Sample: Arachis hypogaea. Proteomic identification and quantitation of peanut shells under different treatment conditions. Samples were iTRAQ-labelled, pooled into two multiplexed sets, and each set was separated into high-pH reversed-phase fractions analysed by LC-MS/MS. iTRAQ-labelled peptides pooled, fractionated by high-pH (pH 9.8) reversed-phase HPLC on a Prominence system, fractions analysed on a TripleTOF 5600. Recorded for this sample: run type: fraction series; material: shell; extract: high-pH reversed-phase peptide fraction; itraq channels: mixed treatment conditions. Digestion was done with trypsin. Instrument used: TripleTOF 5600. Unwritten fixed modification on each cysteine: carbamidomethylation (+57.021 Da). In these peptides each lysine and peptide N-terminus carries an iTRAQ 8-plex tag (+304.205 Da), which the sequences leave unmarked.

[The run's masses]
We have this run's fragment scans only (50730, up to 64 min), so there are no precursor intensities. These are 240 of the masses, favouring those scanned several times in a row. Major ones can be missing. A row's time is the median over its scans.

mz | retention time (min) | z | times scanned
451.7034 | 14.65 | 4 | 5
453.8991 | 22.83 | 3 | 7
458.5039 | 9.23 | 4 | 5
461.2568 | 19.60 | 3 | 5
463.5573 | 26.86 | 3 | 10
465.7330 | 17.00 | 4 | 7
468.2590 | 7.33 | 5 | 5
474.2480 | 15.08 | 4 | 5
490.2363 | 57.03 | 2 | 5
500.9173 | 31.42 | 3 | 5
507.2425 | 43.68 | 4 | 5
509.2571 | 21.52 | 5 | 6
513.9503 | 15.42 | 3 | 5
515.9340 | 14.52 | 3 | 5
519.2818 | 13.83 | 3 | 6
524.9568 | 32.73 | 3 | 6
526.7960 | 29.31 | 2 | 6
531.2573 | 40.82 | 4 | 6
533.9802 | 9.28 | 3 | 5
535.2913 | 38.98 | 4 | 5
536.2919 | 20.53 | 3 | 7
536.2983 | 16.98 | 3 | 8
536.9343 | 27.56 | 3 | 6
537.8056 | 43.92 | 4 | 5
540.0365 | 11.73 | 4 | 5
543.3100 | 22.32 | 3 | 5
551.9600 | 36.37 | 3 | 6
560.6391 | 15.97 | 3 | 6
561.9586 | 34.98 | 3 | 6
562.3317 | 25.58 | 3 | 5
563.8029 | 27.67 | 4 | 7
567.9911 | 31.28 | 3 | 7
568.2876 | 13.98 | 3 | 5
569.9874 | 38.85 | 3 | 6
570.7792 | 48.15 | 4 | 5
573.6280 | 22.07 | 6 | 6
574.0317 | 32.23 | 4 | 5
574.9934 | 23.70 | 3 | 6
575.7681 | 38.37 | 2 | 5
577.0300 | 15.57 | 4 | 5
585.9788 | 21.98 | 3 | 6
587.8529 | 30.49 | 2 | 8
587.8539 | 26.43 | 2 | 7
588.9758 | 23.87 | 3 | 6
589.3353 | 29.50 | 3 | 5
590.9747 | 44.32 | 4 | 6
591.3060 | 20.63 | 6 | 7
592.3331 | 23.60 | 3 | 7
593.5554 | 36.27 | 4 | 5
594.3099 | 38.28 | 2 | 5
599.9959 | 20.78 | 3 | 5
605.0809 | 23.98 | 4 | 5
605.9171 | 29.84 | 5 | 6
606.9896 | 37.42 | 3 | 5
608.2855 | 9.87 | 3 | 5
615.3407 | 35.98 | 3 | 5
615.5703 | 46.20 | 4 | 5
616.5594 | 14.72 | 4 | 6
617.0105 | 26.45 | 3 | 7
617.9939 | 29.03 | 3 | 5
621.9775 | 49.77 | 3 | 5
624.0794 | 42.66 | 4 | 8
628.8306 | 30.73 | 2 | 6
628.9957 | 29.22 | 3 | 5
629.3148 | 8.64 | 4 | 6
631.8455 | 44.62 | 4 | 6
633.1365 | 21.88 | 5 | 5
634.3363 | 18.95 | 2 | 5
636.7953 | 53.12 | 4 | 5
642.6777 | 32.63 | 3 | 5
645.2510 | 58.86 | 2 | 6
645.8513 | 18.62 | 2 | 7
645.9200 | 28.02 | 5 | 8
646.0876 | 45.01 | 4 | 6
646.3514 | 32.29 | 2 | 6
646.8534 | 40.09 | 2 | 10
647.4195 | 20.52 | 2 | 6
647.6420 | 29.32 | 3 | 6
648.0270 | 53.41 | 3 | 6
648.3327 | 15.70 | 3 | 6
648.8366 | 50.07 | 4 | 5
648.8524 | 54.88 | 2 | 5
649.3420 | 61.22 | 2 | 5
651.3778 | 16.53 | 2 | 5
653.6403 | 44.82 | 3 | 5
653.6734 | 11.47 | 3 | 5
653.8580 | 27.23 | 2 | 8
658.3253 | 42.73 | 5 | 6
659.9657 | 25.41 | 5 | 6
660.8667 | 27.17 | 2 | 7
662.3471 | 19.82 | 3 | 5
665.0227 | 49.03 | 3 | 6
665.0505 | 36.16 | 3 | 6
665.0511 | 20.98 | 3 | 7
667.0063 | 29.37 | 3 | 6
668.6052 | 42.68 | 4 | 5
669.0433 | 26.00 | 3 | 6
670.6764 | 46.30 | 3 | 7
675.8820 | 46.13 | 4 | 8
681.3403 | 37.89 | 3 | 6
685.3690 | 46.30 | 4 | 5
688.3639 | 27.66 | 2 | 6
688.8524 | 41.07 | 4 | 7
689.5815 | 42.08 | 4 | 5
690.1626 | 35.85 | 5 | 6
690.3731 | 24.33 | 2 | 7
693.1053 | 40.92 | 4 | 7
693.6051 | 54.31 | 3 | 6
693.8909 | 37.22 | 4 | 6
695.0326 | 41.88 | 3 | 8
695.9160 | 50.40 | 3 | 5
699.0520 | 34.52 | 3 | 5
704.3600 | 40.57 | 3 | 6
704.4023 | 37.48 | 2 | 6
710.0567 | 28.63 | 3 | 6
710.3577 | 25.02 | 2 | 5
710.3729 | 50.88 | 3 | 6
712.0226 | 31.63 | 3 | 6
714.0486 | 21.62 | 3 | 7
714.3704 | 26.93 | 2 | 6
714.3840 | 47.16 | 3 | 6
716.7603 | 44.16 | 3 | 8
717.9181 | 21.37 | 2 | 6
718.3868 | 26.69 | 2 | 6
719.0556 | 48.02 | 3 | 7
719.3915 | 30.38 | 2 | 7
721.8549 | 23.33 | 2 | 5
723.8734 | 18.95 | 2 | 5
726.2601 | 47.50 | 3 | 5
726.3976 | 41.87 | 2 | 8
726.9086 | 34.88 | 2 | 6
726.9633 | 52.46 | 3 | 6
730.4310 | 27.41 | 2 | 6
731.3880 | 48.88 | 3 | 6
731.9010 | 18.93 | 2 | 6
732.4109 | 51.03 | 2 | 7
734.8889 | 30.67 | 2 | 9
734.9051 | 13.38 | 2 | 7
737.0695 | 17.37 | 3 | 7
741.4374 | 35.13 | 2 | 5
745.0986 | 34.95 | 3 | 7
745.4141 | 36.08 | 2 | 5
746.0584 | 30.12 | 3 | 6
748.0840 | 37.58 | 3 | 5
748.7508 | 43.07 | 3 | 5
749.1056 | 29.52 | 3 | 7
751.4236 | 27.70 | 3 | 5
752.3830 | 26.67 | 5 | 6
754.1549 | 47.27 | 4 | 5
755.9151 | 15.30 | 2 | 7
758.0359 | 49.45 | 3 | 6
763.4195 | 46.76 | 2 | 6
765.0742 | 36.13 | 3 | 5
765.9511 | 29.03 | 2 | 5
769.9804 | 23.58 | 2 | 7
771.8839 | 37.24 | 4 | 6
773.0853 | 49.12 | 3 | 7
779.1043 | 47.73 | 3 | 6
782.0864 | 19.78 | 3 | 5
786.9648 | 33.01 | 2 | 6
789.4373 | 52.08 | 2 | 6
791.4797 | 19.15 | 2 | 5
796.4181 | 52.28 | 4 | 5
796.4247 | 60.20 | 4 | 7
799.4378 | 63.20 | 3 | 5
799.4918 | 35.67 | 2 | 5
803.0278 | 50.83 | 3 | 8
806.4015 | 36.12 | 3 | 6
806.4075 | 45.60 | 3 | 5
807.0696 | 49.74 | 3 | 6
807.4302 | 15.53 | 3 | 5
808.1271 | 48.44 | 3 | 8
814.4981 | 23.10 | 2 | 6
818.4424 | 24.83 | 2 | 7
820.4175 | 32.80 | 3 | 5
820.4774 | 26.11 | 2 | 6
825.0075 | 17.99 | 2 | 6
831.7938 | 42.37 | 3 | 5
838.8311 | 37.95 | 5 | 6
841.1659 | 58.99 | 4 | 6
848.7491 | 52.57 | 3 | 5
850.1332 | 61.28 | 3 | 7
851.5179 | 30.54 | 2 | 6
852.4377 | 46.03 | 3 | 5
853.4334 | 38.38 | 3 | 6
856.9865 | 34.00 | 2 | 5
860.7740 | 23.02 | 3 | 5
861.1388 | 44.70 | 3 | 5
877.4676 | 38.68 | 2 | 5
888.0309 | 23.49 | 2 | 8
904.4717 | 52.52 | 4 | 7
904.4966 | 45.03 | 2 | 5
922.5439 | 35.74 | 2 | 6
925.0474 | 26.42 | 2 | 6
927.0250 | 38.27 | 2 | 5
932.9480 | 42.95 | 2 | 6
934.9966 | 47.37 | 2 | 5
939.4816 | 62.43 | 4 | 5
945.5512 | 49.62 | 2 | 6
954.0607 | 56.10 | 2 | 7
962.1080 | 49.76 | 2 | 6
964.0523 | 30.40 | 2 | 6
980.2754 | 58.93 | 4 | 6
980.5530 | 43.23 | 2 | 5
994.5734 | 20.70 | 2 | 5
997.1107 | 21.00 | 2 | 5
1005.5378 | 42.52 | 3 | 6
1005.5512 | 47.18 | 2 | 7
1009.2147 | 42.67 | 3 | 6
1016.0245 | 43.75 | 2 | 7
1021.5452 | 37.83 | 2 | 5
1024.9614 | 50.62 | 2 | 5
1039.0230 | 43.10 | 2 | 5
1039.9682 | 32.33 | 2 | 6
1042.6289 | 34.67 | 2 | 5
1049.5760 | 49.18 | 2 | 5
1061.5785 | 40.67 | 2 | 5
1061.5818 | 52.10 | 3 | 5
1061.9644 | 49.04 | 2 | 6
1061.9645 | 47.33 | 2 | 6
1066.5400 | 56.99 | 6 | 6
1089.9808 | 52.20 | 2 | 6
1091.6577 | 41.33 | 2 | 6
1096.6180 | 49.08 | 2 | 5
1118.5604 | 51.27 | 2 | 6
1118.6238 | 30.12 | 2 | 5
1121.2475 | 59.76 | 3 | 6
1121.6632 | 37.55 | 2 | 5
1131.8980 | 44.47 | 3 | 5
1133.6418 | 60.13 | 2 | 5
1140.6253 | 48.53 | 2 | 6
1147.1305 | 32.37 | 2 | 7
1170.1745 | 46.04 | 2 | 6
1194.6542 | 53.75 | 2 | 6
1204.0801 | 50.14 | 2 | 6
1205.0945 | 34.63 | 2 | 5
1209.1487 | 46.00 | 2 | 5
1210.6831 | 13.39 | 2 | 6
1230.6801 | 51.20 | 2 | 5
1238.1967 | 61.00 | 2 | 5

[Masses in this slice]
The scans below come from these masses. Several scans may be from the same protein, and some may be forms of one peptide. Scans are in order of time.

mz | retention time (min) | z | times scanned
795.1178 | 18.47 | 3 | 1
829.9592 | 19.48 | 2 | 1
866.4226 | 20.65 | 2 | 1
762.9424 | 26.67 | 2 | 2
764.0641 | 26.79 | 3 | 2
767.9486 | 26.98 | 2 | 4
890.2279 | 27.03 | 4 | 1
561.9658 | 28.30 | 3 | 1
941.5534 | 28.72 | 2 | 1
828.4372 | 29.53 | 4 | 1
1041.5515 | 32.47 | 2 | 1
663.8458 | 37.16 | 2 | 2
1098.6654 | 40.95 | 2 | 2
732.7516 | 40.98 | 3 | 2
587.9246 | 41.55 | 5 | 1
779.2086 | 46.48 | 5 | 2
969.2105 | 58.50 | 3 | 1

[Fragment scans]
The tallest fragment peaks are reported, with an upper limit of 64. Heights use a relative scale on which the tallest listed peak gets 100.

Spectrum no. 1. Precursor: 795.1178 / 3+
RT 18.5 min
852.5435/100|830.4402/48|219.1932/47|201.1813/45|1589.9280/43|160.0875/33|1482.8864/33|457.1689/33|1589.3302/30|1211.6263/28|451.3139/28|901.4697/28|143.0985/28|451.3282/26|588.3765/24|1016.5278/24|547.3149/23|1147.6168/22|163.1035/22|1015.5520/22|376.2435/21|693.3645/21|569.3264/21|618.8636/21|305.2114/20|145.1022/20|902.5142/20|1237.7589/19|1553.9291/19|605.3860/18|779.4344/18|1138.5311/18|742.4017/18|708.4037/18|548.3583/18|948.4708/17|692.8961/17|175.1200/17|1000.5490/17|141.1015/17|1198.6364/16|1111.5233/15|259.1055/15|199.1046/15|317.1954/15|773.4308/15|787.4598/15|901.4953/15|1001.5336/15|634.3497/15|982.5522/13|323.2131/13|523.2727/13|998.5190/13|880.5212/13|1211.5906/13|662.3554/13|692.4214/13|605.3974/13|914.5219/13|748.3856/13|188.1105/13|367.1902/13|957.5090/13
Labelled peaks:
y1 175.1200
b6 2+ 618.8636
b7 2+ 692.4214
y8 773.4308
y9 830.4402
b2 852.5435
y10 901.4953
y11-H2O 982.5522
y11 1000.5490
y12 1147.6168
b8 1482.8864
b9 1553.9291
Peptide candidates:
1) KDPSTVFVAGATGQAGIR | probable, 90%

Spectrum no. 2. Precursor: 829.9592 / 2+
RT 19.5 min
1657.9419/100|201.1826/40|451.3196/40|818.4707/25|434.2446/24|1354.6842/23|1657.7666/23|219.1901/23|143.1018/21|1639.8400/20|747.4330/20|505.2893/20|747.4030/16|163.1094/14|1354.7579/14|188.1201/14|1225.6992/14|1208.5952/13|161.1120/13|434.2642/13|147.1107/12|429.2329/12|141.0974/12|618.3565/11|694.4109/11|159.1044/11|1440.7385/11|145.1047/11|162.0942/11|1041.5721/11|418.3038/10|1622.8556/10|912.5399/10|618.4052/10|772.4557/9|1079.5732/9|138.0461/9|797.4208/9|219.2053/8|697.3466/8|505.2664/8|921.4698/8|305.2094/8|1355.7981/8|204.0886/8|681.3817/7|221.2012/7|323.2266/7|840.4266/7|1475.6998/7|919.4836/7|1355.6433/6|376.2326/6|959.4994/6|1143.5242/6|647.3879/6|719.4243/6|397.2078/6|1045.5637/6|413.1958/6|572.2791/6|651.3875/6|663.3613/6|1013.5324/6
Labelled peaks:
b1 434.2642
y1 451.3196
b2 505.2893
y3 694.4109
b4 747.4330
b5 818.4707
y6 1041.5721
b7 1079.5732
b8 1208.5952
y8 1225.6992
Peptide candidates:
1) EALEAFNEK | secure, 99%

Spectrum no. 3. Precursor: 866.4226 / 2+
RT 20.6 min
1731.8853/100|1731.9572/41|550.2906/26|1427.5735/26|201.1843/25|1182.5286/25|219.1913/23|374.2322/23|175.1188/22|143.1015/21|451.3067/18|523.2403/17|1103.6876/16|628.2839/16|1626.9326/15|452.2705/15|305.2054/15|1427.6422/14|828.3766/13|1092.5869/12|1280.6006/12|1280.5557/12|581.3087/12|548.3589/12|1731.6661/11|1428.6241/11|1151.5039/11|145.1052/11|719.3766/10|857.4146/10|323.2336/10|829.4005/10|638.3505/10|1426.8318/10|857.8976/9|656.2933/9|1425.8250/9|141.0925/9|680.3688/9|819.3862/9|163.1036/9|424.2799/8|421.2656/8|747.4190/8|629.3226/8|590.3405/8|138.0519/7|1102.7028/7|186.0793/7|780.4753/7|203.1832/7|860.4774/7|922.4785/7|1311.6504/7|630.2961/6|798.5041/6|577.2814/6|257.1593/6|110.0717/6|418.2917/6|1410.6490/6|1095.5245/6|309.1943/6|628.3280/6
Labelled peaks:
H immonium 110.0717
y1 175.1188
y2-NH3 257.1593
a1 424.2799
y4 550.2906
b3 638.3505
b8 2+ 656.2933
y6 828.3766
p-H2O 2+ 857.4146
p-NH3 2+ 857.8976
y9 1151.5039
b7 1182.5286
y10 1280.5557
Peptide candidates:
1) FEGHEYDEFVR | secure, 99%

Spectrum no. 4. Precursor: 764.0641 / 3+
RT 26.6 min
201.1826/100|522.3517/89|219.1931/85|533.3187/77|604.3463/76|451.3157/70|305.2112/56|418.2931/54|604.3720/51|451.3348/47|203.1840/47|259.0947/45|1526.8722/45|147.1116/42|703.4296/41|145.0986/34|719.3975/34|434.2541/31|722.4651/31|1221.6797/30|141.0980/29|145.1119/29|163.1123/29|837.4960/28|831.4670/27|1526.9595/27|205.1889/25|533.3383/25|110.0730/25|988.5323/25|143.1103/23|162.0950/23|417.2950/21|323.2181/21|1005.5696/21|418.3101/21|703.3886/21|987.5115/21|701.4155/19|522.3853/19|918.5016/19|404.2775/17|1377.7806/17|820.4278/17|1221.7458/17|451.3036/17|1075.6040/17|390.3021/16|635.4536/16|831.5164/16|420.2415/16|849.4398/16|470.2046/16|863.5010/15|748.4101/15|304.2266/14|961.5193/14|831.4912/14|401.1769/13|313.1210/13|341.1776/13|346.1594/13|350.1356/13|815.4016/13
Labelled peaks:
intact tag 305.2112
internal SFD 350.1356
a1 390.3021
b1 418.2931
y1 451.3157
y2 522.3517
b2 533.3187
b3 604.3720
b4 703.4296
y4 722.4651
b5 831.4912
y5 837.4960
b6 918.5016
b7-NH3 988.5323
b7 1005.5696
Peptide candidates:
1) LN(+0.98)AVQSSFDDADSIAK | secure, 99%

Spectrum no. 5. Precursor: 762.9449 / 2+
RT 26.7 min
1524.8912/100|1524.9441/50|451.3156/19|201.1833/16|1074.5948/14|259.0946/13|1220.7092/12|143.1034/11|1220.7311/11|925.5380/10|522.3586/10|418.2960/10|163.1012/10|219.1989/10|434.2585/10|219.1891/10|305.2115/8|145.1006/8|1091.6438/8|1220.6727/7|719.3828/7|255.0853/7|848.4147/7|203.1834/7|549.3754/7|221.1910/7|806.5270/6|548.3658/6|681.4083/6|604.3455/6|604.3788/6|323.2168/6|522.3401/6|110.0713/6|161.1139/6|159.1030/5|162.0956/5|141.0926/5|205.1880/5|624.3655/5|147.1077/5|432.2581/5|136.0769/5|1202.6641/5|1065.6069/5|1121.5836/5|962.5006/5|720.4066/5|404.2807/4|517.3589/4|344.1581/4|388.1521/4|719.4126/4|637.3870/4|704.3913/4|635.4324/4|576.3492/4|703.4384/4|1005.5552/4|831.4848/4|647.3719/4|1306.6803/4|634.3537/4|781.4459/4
Labelled peaks:
intact tag 305.2115
b1 434.2585
y1 451.3156
b3 604.3455
b4 719.3828
y4 806.5270
b5 848.4147
b7 1074.5948
y7 1091.6438
p 1524.8912
Peptide candidates:
1) EGLDELLK | probable, 85%

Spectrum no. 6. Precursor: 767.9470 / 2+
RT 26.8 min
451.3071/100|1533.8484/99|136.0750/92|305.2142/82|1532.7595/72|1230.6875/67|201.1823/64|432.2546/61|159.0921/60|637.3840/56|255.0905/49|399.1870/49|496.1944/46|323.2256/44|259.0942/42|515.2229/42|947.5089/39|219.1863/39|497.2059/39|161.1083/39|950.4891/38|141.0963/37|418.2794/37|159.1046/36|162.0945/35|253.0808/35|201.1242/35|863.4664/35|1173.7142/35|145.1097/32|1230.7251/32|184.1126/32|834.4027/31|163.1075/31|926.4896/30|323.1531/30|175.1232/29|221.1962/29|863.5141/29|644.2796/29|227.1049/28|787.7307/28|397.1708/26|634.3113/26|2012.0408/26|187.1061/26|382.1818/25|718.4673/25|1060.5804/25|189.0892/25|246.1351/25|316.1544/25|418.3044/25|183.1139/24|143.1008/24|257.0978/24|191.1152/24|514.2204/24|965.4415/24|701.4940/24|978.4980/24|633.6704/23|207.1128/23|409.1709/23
Labelled peaks:
y3-NH3 316.1544
y4 432.2546
y6 634.3113
y9 947.5089
y10 1060.5804
Peptide candidates:
1) GLILVTSDVSAR | probable, 90%

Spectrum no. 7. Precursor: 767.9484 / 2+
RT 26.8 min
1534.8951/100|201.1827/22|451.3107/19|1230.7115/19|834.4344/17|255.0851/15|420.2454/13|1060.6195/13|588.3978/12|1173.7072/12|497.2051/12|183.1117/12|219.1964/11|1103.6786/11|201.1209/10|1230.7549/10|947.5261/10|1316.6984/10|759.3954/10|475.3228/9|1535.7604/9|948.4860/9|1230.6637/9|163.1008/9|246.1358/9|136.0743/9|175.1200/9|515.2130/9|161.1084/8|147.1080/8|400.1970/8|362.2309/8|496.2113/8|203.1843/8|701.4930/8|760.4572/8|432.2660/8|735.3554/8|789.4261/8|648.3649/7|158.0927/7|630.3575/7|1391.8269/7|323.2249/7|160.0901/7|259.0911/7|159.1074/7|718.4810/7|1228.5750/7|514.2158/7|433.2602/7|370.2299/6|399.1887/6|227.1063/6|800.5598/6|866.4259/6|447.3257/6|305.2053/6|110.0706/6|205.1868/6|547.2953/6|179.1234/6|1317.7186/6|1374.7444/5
Labelled peaks:
y1-NH3 158.0927
y1 175.1200
b1 362.2309
y4 432.2660
a2 447.3257
b2 475.3228
y5 547.2953
b3 588.3978
b4 701.4930
y7 735.3554
b5 800.5598
y8 834.4344
y9 947.5261
y10 1060.6195
b8 1103.6786
y11 1173.7072
Peptide candidates:
1) GLILVTSDVSAR | secure, 99%

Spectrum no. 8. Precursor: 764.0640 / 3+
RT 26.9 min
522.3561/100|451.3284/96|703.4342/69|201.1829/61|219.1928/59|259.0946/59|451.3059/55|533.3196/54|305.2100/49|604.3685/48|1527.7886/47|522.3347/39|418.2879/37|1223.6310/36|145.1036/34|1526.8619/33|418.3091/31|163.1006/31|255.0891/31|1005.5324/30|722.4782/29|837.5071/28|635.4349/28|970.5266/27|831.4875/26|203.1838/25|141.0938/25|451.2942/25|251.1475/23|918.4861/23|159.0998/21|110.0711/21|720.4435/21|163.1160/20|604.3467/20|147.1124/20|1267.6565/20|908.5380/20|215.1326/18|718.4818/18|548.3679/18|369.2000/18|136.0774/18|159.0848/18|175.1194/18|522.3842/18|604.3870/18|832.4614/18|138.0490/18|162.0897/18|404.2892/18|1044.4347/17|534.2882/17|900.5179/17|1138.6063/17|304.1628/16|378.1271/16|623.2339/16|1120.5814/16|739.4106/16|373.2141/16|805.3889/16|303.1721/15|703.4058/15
The same precursor as scan 4 and at about the same time. Shared peaks include scan 4's b2, b3, b4, b5, y2, y4 and y5.
Labelled peaks:
y1 451.3284
y2 522.3561
b2 533.3196
b3 604.3685
y3 635.4349
b4 703.4342
y4 722.4782
b5 831.4875
y5 837.5071
b6-H2O 900.5179
y6 908.5380
b7 1005.5324
y8-H2O 1120.5814
y8 1138.6063
b9 1267.6565
Peptide candidates:
1) LN(+0.98)AVQSSFDDADSIAK | secure, 98%

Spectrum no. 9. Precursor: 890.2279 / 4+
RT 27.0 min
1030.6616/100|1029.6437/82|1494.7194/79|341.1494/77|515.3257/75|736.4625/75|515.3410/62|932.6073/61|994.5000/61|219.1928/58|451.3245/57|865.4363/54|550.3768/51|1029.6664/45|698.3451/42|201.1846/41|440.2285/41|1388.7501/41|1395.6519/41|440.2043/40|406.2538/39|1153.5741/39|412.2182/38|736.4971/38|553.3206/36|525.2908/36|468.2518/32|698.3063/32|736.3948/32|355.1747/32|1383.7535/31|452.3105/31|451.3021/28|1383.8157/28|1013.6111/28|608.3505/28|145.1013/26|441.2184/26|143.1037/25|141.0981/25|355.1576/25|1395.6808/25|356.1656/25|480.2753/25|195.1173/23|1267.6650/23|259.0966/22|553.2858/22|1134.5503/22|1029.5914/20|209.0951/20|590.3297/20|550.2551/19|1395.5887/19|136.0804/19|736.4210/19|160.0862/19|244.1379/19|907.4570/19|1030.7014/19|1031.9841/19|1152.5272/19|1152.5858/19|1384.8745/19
Labelled peaks:
b1 406.2538
y1 451.3245
y7 2+ 515.3410
y2 550.3768
b3 608.3505
b4 736.4210
y4 736.4971
y6 932.6073
b6 994.5000
y7 1029.6664
b8-H2O 1134.5503
b8 1152.5858
y10 1383.8157
b10 1395.6519
b11 1494.7194
Peptide candidates:
1) TTTQEESANEVQPENVLPEQPPVSVVK | secure, 99%

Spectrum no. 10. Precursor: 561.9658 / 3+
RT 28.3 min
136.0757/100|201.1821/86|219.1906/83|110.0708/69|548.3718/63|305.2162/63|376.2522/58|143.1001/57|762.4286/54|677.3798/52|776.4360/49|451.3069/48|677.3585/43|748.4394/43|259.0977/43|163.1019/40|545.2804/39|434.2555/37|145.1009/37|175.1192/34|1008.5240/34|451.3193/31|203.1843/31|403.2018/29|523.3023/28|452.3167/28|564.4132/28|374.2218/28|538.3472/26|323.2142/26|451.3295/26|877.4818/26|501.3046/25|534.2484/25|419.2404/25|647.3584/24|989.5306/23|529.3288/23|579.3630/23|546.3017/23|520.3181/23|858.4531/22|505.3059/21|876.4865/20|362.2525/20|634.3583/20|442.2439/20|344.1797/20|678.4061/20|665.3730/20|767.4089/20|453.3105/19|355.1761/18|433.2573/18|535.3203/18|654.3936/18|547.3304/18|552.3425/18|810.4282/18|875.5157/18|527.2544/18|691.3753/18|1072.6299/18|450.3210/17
Labelled peaks:
Y immonium 136.0757
y1 175.1192
y5 545.2804
b4 677.3798
b5 776.4360
y9-H2O 989.5306
b7-H2O 1008.5240
Peptide candidates:
1) GSLDVYSIPMAAR | probable, 90%

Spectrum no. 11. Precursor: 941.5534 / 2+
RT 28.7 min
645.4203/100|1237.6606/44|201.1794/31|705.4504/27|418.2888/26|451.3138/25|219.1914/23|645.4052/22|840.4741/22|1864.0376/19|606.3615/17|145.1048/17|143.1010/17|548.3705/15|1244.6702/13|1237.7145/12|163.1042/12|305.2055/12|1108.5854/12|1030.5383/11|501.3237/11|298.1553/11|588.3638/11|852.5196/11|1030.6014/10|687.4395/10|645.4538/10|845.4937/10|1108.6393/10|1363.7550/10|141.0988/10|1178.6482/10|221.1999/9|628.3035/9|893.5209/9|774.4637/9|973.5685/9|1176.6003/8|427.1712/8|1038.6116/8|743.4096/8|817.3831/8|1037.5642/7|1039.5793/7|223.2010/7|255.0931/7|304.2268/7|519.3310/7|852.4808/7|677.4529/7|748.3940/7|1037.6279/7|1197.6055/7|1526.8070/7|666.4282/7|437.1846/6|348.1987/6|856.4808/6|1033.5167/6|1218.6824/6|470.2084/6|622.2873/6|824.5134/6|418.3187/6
Labelled peaks:
b1 418.2888
y1 451.3138
y2 548.3705
b3-H2O 588.3638
y3 645.4203
a4 677.4529
b4-H2O 687.4395
b4 705.4504
y4 774.4637
a5 824.5134
y5 845.4937
b5 852.5196
y7 973.5685
y8 1030.6014
b9 1108.6393
b10 1237.6606
y11 1363.7550
Peptide candidates:
1) LTSVFGGAAEPPK | secure, 99%

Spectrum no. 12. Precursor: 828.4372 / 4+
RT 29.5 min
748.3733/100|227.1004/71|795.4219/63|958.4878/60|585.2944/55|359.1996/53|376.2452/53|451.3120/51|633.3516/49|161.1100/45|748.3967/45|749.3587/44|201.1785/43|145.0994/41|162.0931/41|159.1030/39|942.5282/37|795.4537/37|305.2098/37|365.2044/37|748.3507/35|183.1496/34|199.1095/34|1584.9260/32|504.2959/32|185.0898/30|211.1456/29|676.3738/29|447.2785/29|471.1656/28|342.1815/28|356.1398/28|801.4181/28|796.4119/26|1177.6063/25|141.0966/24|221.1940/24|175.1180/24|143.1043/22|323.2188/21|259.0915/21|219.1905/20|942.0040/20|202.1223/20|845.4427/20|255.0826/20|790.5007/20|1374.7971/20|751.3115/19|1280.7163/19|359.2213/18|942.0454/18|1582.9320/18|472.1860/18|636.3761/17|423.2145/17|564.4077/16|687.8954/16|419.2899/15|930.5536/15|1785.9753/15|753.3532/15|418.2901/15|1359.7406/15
Labelled peaks:
y1 175.1180
intact tag 305.2098
y3-NH3 342.1815
internal PEE 356.1398
y3 359.1996
b1 376.2452
a2 419.2899
b2 447.2785
internal PEED 471.1656
b3 504.2959
y5 585.2944
b4 633.3516
y9 2+ 687.8954
b5 748.3733
y7 795.4219
b6 845.4427
y14 2+ 942.0454
b7 958.4878
y9 1374.7971
y11 1584.9260
y13 1785.9753
Peptide candidates:
1) AAGEDPLPEEDPSNPIFKPLPEPSR | secure, 99%

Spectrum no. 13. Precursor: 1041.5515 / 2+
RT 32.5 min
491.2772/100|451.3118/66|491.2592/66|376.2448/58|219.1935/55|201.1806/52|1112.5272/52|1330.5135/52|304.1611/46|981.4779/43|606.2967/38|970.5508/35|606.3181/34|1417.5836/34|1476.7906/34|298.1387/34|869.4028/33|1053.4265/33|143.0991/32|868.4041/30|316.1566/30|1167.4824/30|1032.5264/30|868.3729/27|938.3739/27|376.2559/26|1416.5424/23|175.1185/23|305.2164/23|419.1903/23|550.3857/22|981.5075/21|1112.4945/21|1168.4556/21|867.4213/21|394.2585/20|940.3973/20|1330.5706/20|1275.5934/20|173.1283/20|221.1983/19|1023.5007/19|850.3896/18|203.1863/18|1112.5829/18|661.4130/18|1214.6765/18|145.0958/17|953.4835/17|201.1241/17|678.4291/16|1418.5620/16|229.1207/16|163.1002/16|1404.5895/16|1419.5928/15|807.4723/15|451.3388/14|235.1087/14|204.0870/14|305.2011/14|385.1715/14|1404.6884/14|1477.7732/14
Labelled peaks:
b1 376.2448
y1 451.3118
b2 491.2772
y2 550.3857
b3 606.2967
y3-NH3 661.4130
y4 807.4723
b5-H2O 850.3896
b5 868.4041
b5 isotope 869.4028
a6 953.4835
y5 970.5508
b6 981.4779
p-H2O 2+ 1032.5264
b7 1112.5272
y7 1214.6765
b8 1275.5934
y9 1476.7906
Peptide candidates:
1) AN(+0.98)DFDLMYEQVK | probable, 90%

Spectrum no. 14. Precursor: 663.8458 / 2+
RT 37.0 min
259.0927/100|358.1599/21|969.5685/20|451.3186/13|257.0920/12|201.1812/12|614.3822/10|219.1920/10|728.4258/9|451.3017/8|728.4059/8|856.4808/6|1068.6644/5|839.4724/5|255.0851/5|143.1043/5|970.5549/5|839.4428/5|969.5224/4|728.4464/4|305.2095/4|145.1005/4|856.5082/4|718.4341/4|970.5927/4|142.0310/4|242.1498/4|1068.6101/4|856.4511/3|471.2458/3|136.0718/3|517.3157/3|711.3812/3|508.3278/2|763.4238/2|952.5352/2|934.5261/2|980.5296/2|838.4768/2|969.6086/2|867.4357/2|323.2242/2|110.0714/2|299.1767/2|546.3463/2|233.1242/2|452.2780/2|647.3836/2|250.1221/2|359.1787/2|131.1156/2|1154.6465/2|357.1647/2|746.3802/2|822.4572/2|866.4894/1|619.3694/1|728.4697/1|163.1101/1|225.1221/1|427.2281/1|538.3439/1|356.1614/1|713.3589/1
Labelled peaks: none made
Peptide candidates: no reliable match

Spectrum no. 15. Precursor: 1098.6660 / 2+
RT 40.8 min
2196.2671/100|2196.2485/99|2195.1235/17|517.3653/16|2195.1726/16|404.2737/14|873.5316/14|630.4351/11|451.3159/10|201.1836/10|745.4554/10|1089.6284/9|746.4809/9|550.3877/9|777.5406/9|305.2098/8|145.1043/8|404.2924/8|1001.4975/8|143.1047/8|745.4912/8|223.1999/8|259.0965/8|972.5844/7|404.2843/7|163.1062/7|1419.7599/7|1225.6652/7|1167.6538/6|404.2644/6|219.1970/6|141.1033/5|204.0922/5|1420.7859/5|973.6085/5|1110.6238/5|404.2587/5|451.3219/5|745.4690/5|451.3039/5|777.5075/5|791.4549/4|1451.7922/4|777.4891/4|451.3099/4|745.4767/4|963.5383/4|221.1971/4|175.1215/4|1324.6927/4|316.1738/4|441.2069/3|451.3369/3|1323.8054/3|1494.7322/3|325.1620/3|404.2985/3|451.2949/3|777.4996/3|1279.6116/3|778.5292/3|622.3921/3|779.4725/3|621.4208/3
Labelled peaks:
intact tag 305.2098
b1 404.2843
y1 451.3159
b2 517.3653
y2 550.3877
y3 621.4208
b4 745.4767
y5 777.5075
b5 873.5316
b6 972.5844
p-H2O 2+ 1089.6284
y9 1167.6538
b11 1419.7599
y12 1451.7922
p 2196.2671
Peptide candidates:
1) VILDQVGGFADGVAVK | secure, 99%

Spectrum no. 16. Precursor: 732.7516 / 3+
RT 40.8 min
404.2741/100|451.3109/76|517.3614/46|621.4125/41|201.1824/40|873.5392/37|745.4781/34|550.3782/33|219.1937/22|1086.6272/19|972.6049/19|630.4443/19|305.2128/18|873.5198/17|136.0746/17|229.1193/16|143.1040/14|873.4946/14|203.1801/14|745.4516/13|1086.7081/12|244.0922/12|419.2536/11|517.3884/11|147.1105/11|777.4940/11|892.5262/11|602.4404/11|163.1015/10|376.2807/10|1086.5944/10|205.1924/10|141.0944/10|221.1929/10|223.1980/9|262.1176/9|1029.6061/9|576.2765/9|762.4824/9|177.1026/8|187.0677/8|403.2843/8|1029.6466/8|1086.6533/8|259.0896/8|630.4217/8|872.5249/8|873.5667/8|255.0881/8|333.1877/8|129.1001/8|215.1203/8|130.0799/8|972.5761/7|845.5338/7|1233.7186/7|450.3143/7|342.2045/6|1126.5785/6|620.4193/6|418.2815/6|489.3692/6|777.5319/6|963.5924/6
The same neutral mass as scan 15, at another charge and at about the same time. Shared peaks include that scan's b2, b4, b5, b6, y1, y2, y3 and y5.
Labelled peaks:
internal DQ 244.0922
internal GGF 262.1176
intact tag 305.2128
a1 376.2807
b1 404.2741
y1 451.3109
a2 489.3692
b2 517.3614
y2 550.3782
a3 602.4404
y3 621.4125
b3 630.4443
b4 745.4781
y5 777.4940
a5 845.5338
b5 873.5392
y6 892.5262
y7 963.5924
b6 972.6049
b7 1029.6061
b8 1086.6533
b9 1233.7186
Peptide candidates:
1) VILDQVGGFADGVAVK | secure, 99%

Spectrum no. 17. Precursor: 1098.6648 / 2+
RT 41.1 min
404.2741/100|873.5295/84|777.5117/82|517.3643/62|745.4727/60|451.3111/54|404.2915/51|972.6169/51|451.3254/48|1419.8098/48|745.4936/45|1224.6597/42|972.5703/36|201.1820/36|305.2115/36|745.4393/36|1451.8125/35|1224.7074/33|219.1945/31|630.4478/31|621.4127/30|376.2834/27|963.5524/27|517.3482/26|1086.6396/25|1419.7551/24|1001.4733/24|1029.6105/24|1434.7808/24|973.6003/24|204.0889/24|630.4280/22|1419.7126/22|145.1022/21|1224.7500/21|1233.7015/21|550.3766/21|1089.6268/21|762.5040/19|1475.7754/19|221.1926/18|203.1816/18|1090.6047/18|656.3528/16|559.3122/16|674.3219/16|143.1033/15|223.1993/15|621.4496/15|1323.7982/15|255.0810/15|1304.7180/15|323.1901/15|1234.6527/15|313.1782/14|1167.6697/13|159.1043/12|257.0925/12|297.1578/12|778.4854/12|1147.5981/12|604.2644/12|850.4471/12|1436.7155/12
Same precursor as scan 15 and at about the same time. Recurring here: scan 15's b5, b11, y1, y2, y3, y5, y9 and y12.
Labelled peaks:
intact tag 305.2115
a1 376.2834
b1 404.2741
y1 451.3111
b2 517.3643
y2 550.3766
y3 621.4127
b3 630.4478
b4 745.4727
y5 777.5117
b5 873.5295
b6 972.6169
b7 1029.6105
b8 1086.6396
p-H2O 2+ 1089.6268
y9 1167.6697
y10 1224.7074
b9 1233.7015
b10 1304.7180
b11 1419.7551
y12-NH3 1434.7808
y12 1451.8125
Peptide candidates:
1) VILDQVGGFADGVAVK | secure, 99%

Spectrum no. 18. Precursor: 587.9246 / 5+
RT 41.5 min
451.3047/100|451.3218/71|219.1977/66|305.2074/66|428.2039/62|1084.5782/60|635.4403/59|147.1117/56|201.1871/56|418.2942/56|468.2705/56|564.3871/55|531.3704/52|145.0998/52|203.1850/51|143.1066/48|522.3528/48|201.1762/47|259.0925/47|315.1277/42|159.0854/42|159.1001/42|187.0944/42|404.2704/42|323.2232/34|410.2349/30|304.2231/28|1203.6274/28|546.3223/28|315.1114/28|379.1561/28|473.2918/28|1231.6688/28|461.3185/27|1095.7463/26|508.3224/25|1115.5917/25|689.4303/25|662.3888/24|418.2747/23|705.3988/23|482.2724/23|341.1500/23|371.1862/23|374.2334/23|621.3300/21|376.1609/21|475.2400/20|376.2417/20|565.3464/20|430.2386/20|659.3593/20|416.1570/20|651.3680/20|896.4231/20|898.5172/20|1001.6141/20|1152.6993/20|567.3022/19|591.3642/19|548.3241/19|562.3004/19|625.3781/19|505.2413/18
Labelled peaks: none made
Peptide candidates: unknown

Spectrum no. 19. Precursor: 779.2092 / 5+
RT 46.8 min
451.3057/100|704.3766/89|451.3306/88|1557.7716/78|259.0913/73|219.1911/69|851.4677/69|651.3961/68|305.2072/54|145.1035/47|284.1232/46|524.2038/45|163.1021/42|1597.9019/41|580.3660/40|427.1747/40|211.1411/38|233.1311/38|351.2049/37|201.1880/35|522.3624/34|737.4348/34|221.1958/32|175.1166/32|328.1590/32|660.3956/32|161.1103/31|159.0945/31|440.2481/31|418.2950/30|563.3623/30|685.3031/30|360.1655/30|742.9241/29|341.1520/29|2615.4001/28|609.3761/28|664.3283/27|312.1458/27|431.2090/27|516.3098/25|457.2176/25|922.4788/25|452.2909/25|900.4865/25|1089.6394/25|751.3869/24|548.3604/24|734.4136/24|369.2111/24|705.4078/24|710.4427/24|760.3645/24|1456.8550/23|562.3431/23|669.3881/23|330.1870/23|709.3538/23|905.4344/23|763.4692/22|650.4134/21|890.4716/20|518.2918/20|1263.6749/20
Labelled peaks:
y1 175.1166
intact tag 305.2072
y4 516.3098
b7-H2O 2+ 660.3956
b7 2+ 669.3881
y6 704.3766
b8-NH3 2+ 734.4136
b8 2+ 742.9241
b9 1597.9019
b18 2615.4001
Peptide candidates:
1) AKEEGLTFIPPFDHPDVIMGQGTVGMEIVR | uncertain, 60%

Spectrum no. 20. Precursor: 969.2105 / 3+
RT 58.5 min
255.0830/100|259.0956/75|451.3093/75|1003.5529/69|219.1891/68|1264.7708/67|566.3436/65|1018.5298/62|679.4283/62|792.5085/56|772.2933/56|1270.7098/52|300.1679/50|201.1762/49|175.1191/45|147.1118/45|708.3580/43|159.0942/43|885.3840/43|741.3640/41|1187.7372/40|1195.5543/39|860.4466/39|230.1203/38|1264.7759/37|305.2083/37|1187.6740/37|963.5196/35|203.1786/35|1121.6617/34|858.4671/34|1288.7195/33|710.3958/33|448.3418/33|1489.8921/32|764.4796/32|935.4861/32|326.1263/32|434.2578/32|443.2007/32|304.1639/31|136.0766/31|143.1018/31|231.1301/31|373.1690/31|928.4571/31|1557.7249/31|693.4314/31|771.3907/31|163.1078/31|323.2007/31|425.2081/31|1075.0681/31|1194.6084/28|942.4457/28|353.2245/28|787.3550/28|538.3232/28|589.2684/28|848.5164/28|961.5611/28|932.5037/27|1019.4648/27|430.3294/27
Labelled peaks:
Y immonium 136.0766
intact tag 305.2083
b1 434.2578
y1 451.3093
y2 566.3436
y3 679.4283
y4 792.5085
p-NH3 3+ 963.5196
b7 1003.5529
y7 1121.6617
b9 1187.6740
b10-H2O 1270.7098
b10 1288.7195
Peptide candidates:
1) ELIASNAALTFGEYSEILLDK | probable, 90%

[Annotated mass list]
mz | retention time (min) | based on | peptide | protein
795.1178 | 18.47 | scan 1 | KDPSTVFVAGATGQAGIR | NAD(P)-binding domain-containing protein (A0A445A9P7)
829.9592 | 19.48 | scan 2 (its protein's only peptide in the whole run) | EALEAFNEK | Uncharacterized protein (A0A445BGB8) (rests on one peptide)
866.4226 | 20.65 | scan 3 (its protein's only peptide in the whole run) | FEGHEYDEFVR | protein disulfide-isomerase (A0A444Y916) (rests on one peptide)
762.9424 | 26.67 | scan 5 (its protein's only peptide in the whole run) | EGLDELLK | Carbohydrate kinase PfkB domain-containing protein (A0A445CPX0) (rests on one peptide)
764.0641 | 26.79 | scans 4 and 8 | LN(+0.98)AVQSSFDDADSIAK | NAD(P)-binding domain-containing protein (A0A445A9P7)
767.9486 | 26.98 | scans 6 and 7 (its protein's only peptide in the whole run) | GLILVTSDVSAR | ATP-dependent RNA helicase (A0A445C1K7) (rests on one peptide)
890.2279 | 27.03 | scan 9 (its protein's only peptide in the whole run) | TTTQEESANEVQPENVLPEQPPVSVVK | Protein SGT1 homolog (A0A444YXB6) (rests on one peptide)
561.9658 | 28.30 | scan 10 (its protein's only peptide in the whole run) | GSLDVYSIPMAAR | Protein misato (A0A445C4C6) (rests on one peptide)
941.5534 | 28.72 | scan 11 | LTSVFGGAAEPPK | Phosphoribulokinase (A0A444WVJ5)
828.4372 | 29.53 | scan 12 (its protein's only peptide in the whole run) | AAGEDPLPEEDPSNPIFKPLPEPSR | Eukaryotic translation initiation factor 3 subunit H (A0A444WNH7) (rests on one peptide)
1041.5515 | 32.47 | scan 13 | AN(+0.98)DFDLMYEQVK | Phosphoribulokinase (A0A444WVJ5)
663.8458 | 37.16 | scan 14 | unlabelled | -
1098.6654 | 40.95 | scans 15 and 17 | VILDQVGGFADGVAVK | Threonine dehydratase (A0A445E735)
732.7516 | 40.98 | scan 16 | VILDQVGGFADGVAVK | Threonine dehydratase (A0A445E735)
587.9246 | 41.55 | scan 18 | unlabelled | -
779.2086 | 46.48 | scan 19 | AKEEGLTFIPPFDHPDVIMGQGTVGMEIVR (uncertain) | Threonine dehydratase (A0A445E735), if the peptide is right
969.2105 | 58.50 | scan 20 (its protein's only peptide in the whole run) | ELIASNAALTFGEYSEILLDK | Fe2OG dioxygenase domain-containing protein (A0A445A6Z1) (rests on one peptide)

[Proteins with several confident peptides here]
- Scans 1, 4 and 8: 2 peptides of NAD(P)-binding domain-containing protein (Ahy_B03g068348, A0A445A9P7). These scans cover residues 101-118 and 161-176 of its 522 residues.
- Scans 11 and 13: 2 peptides of Phosphoribulokinase (Ahy_Scaffold1g107368, A0A444WVJ5). These scans cover residues 85-97 and 139-150 of its 411 residues.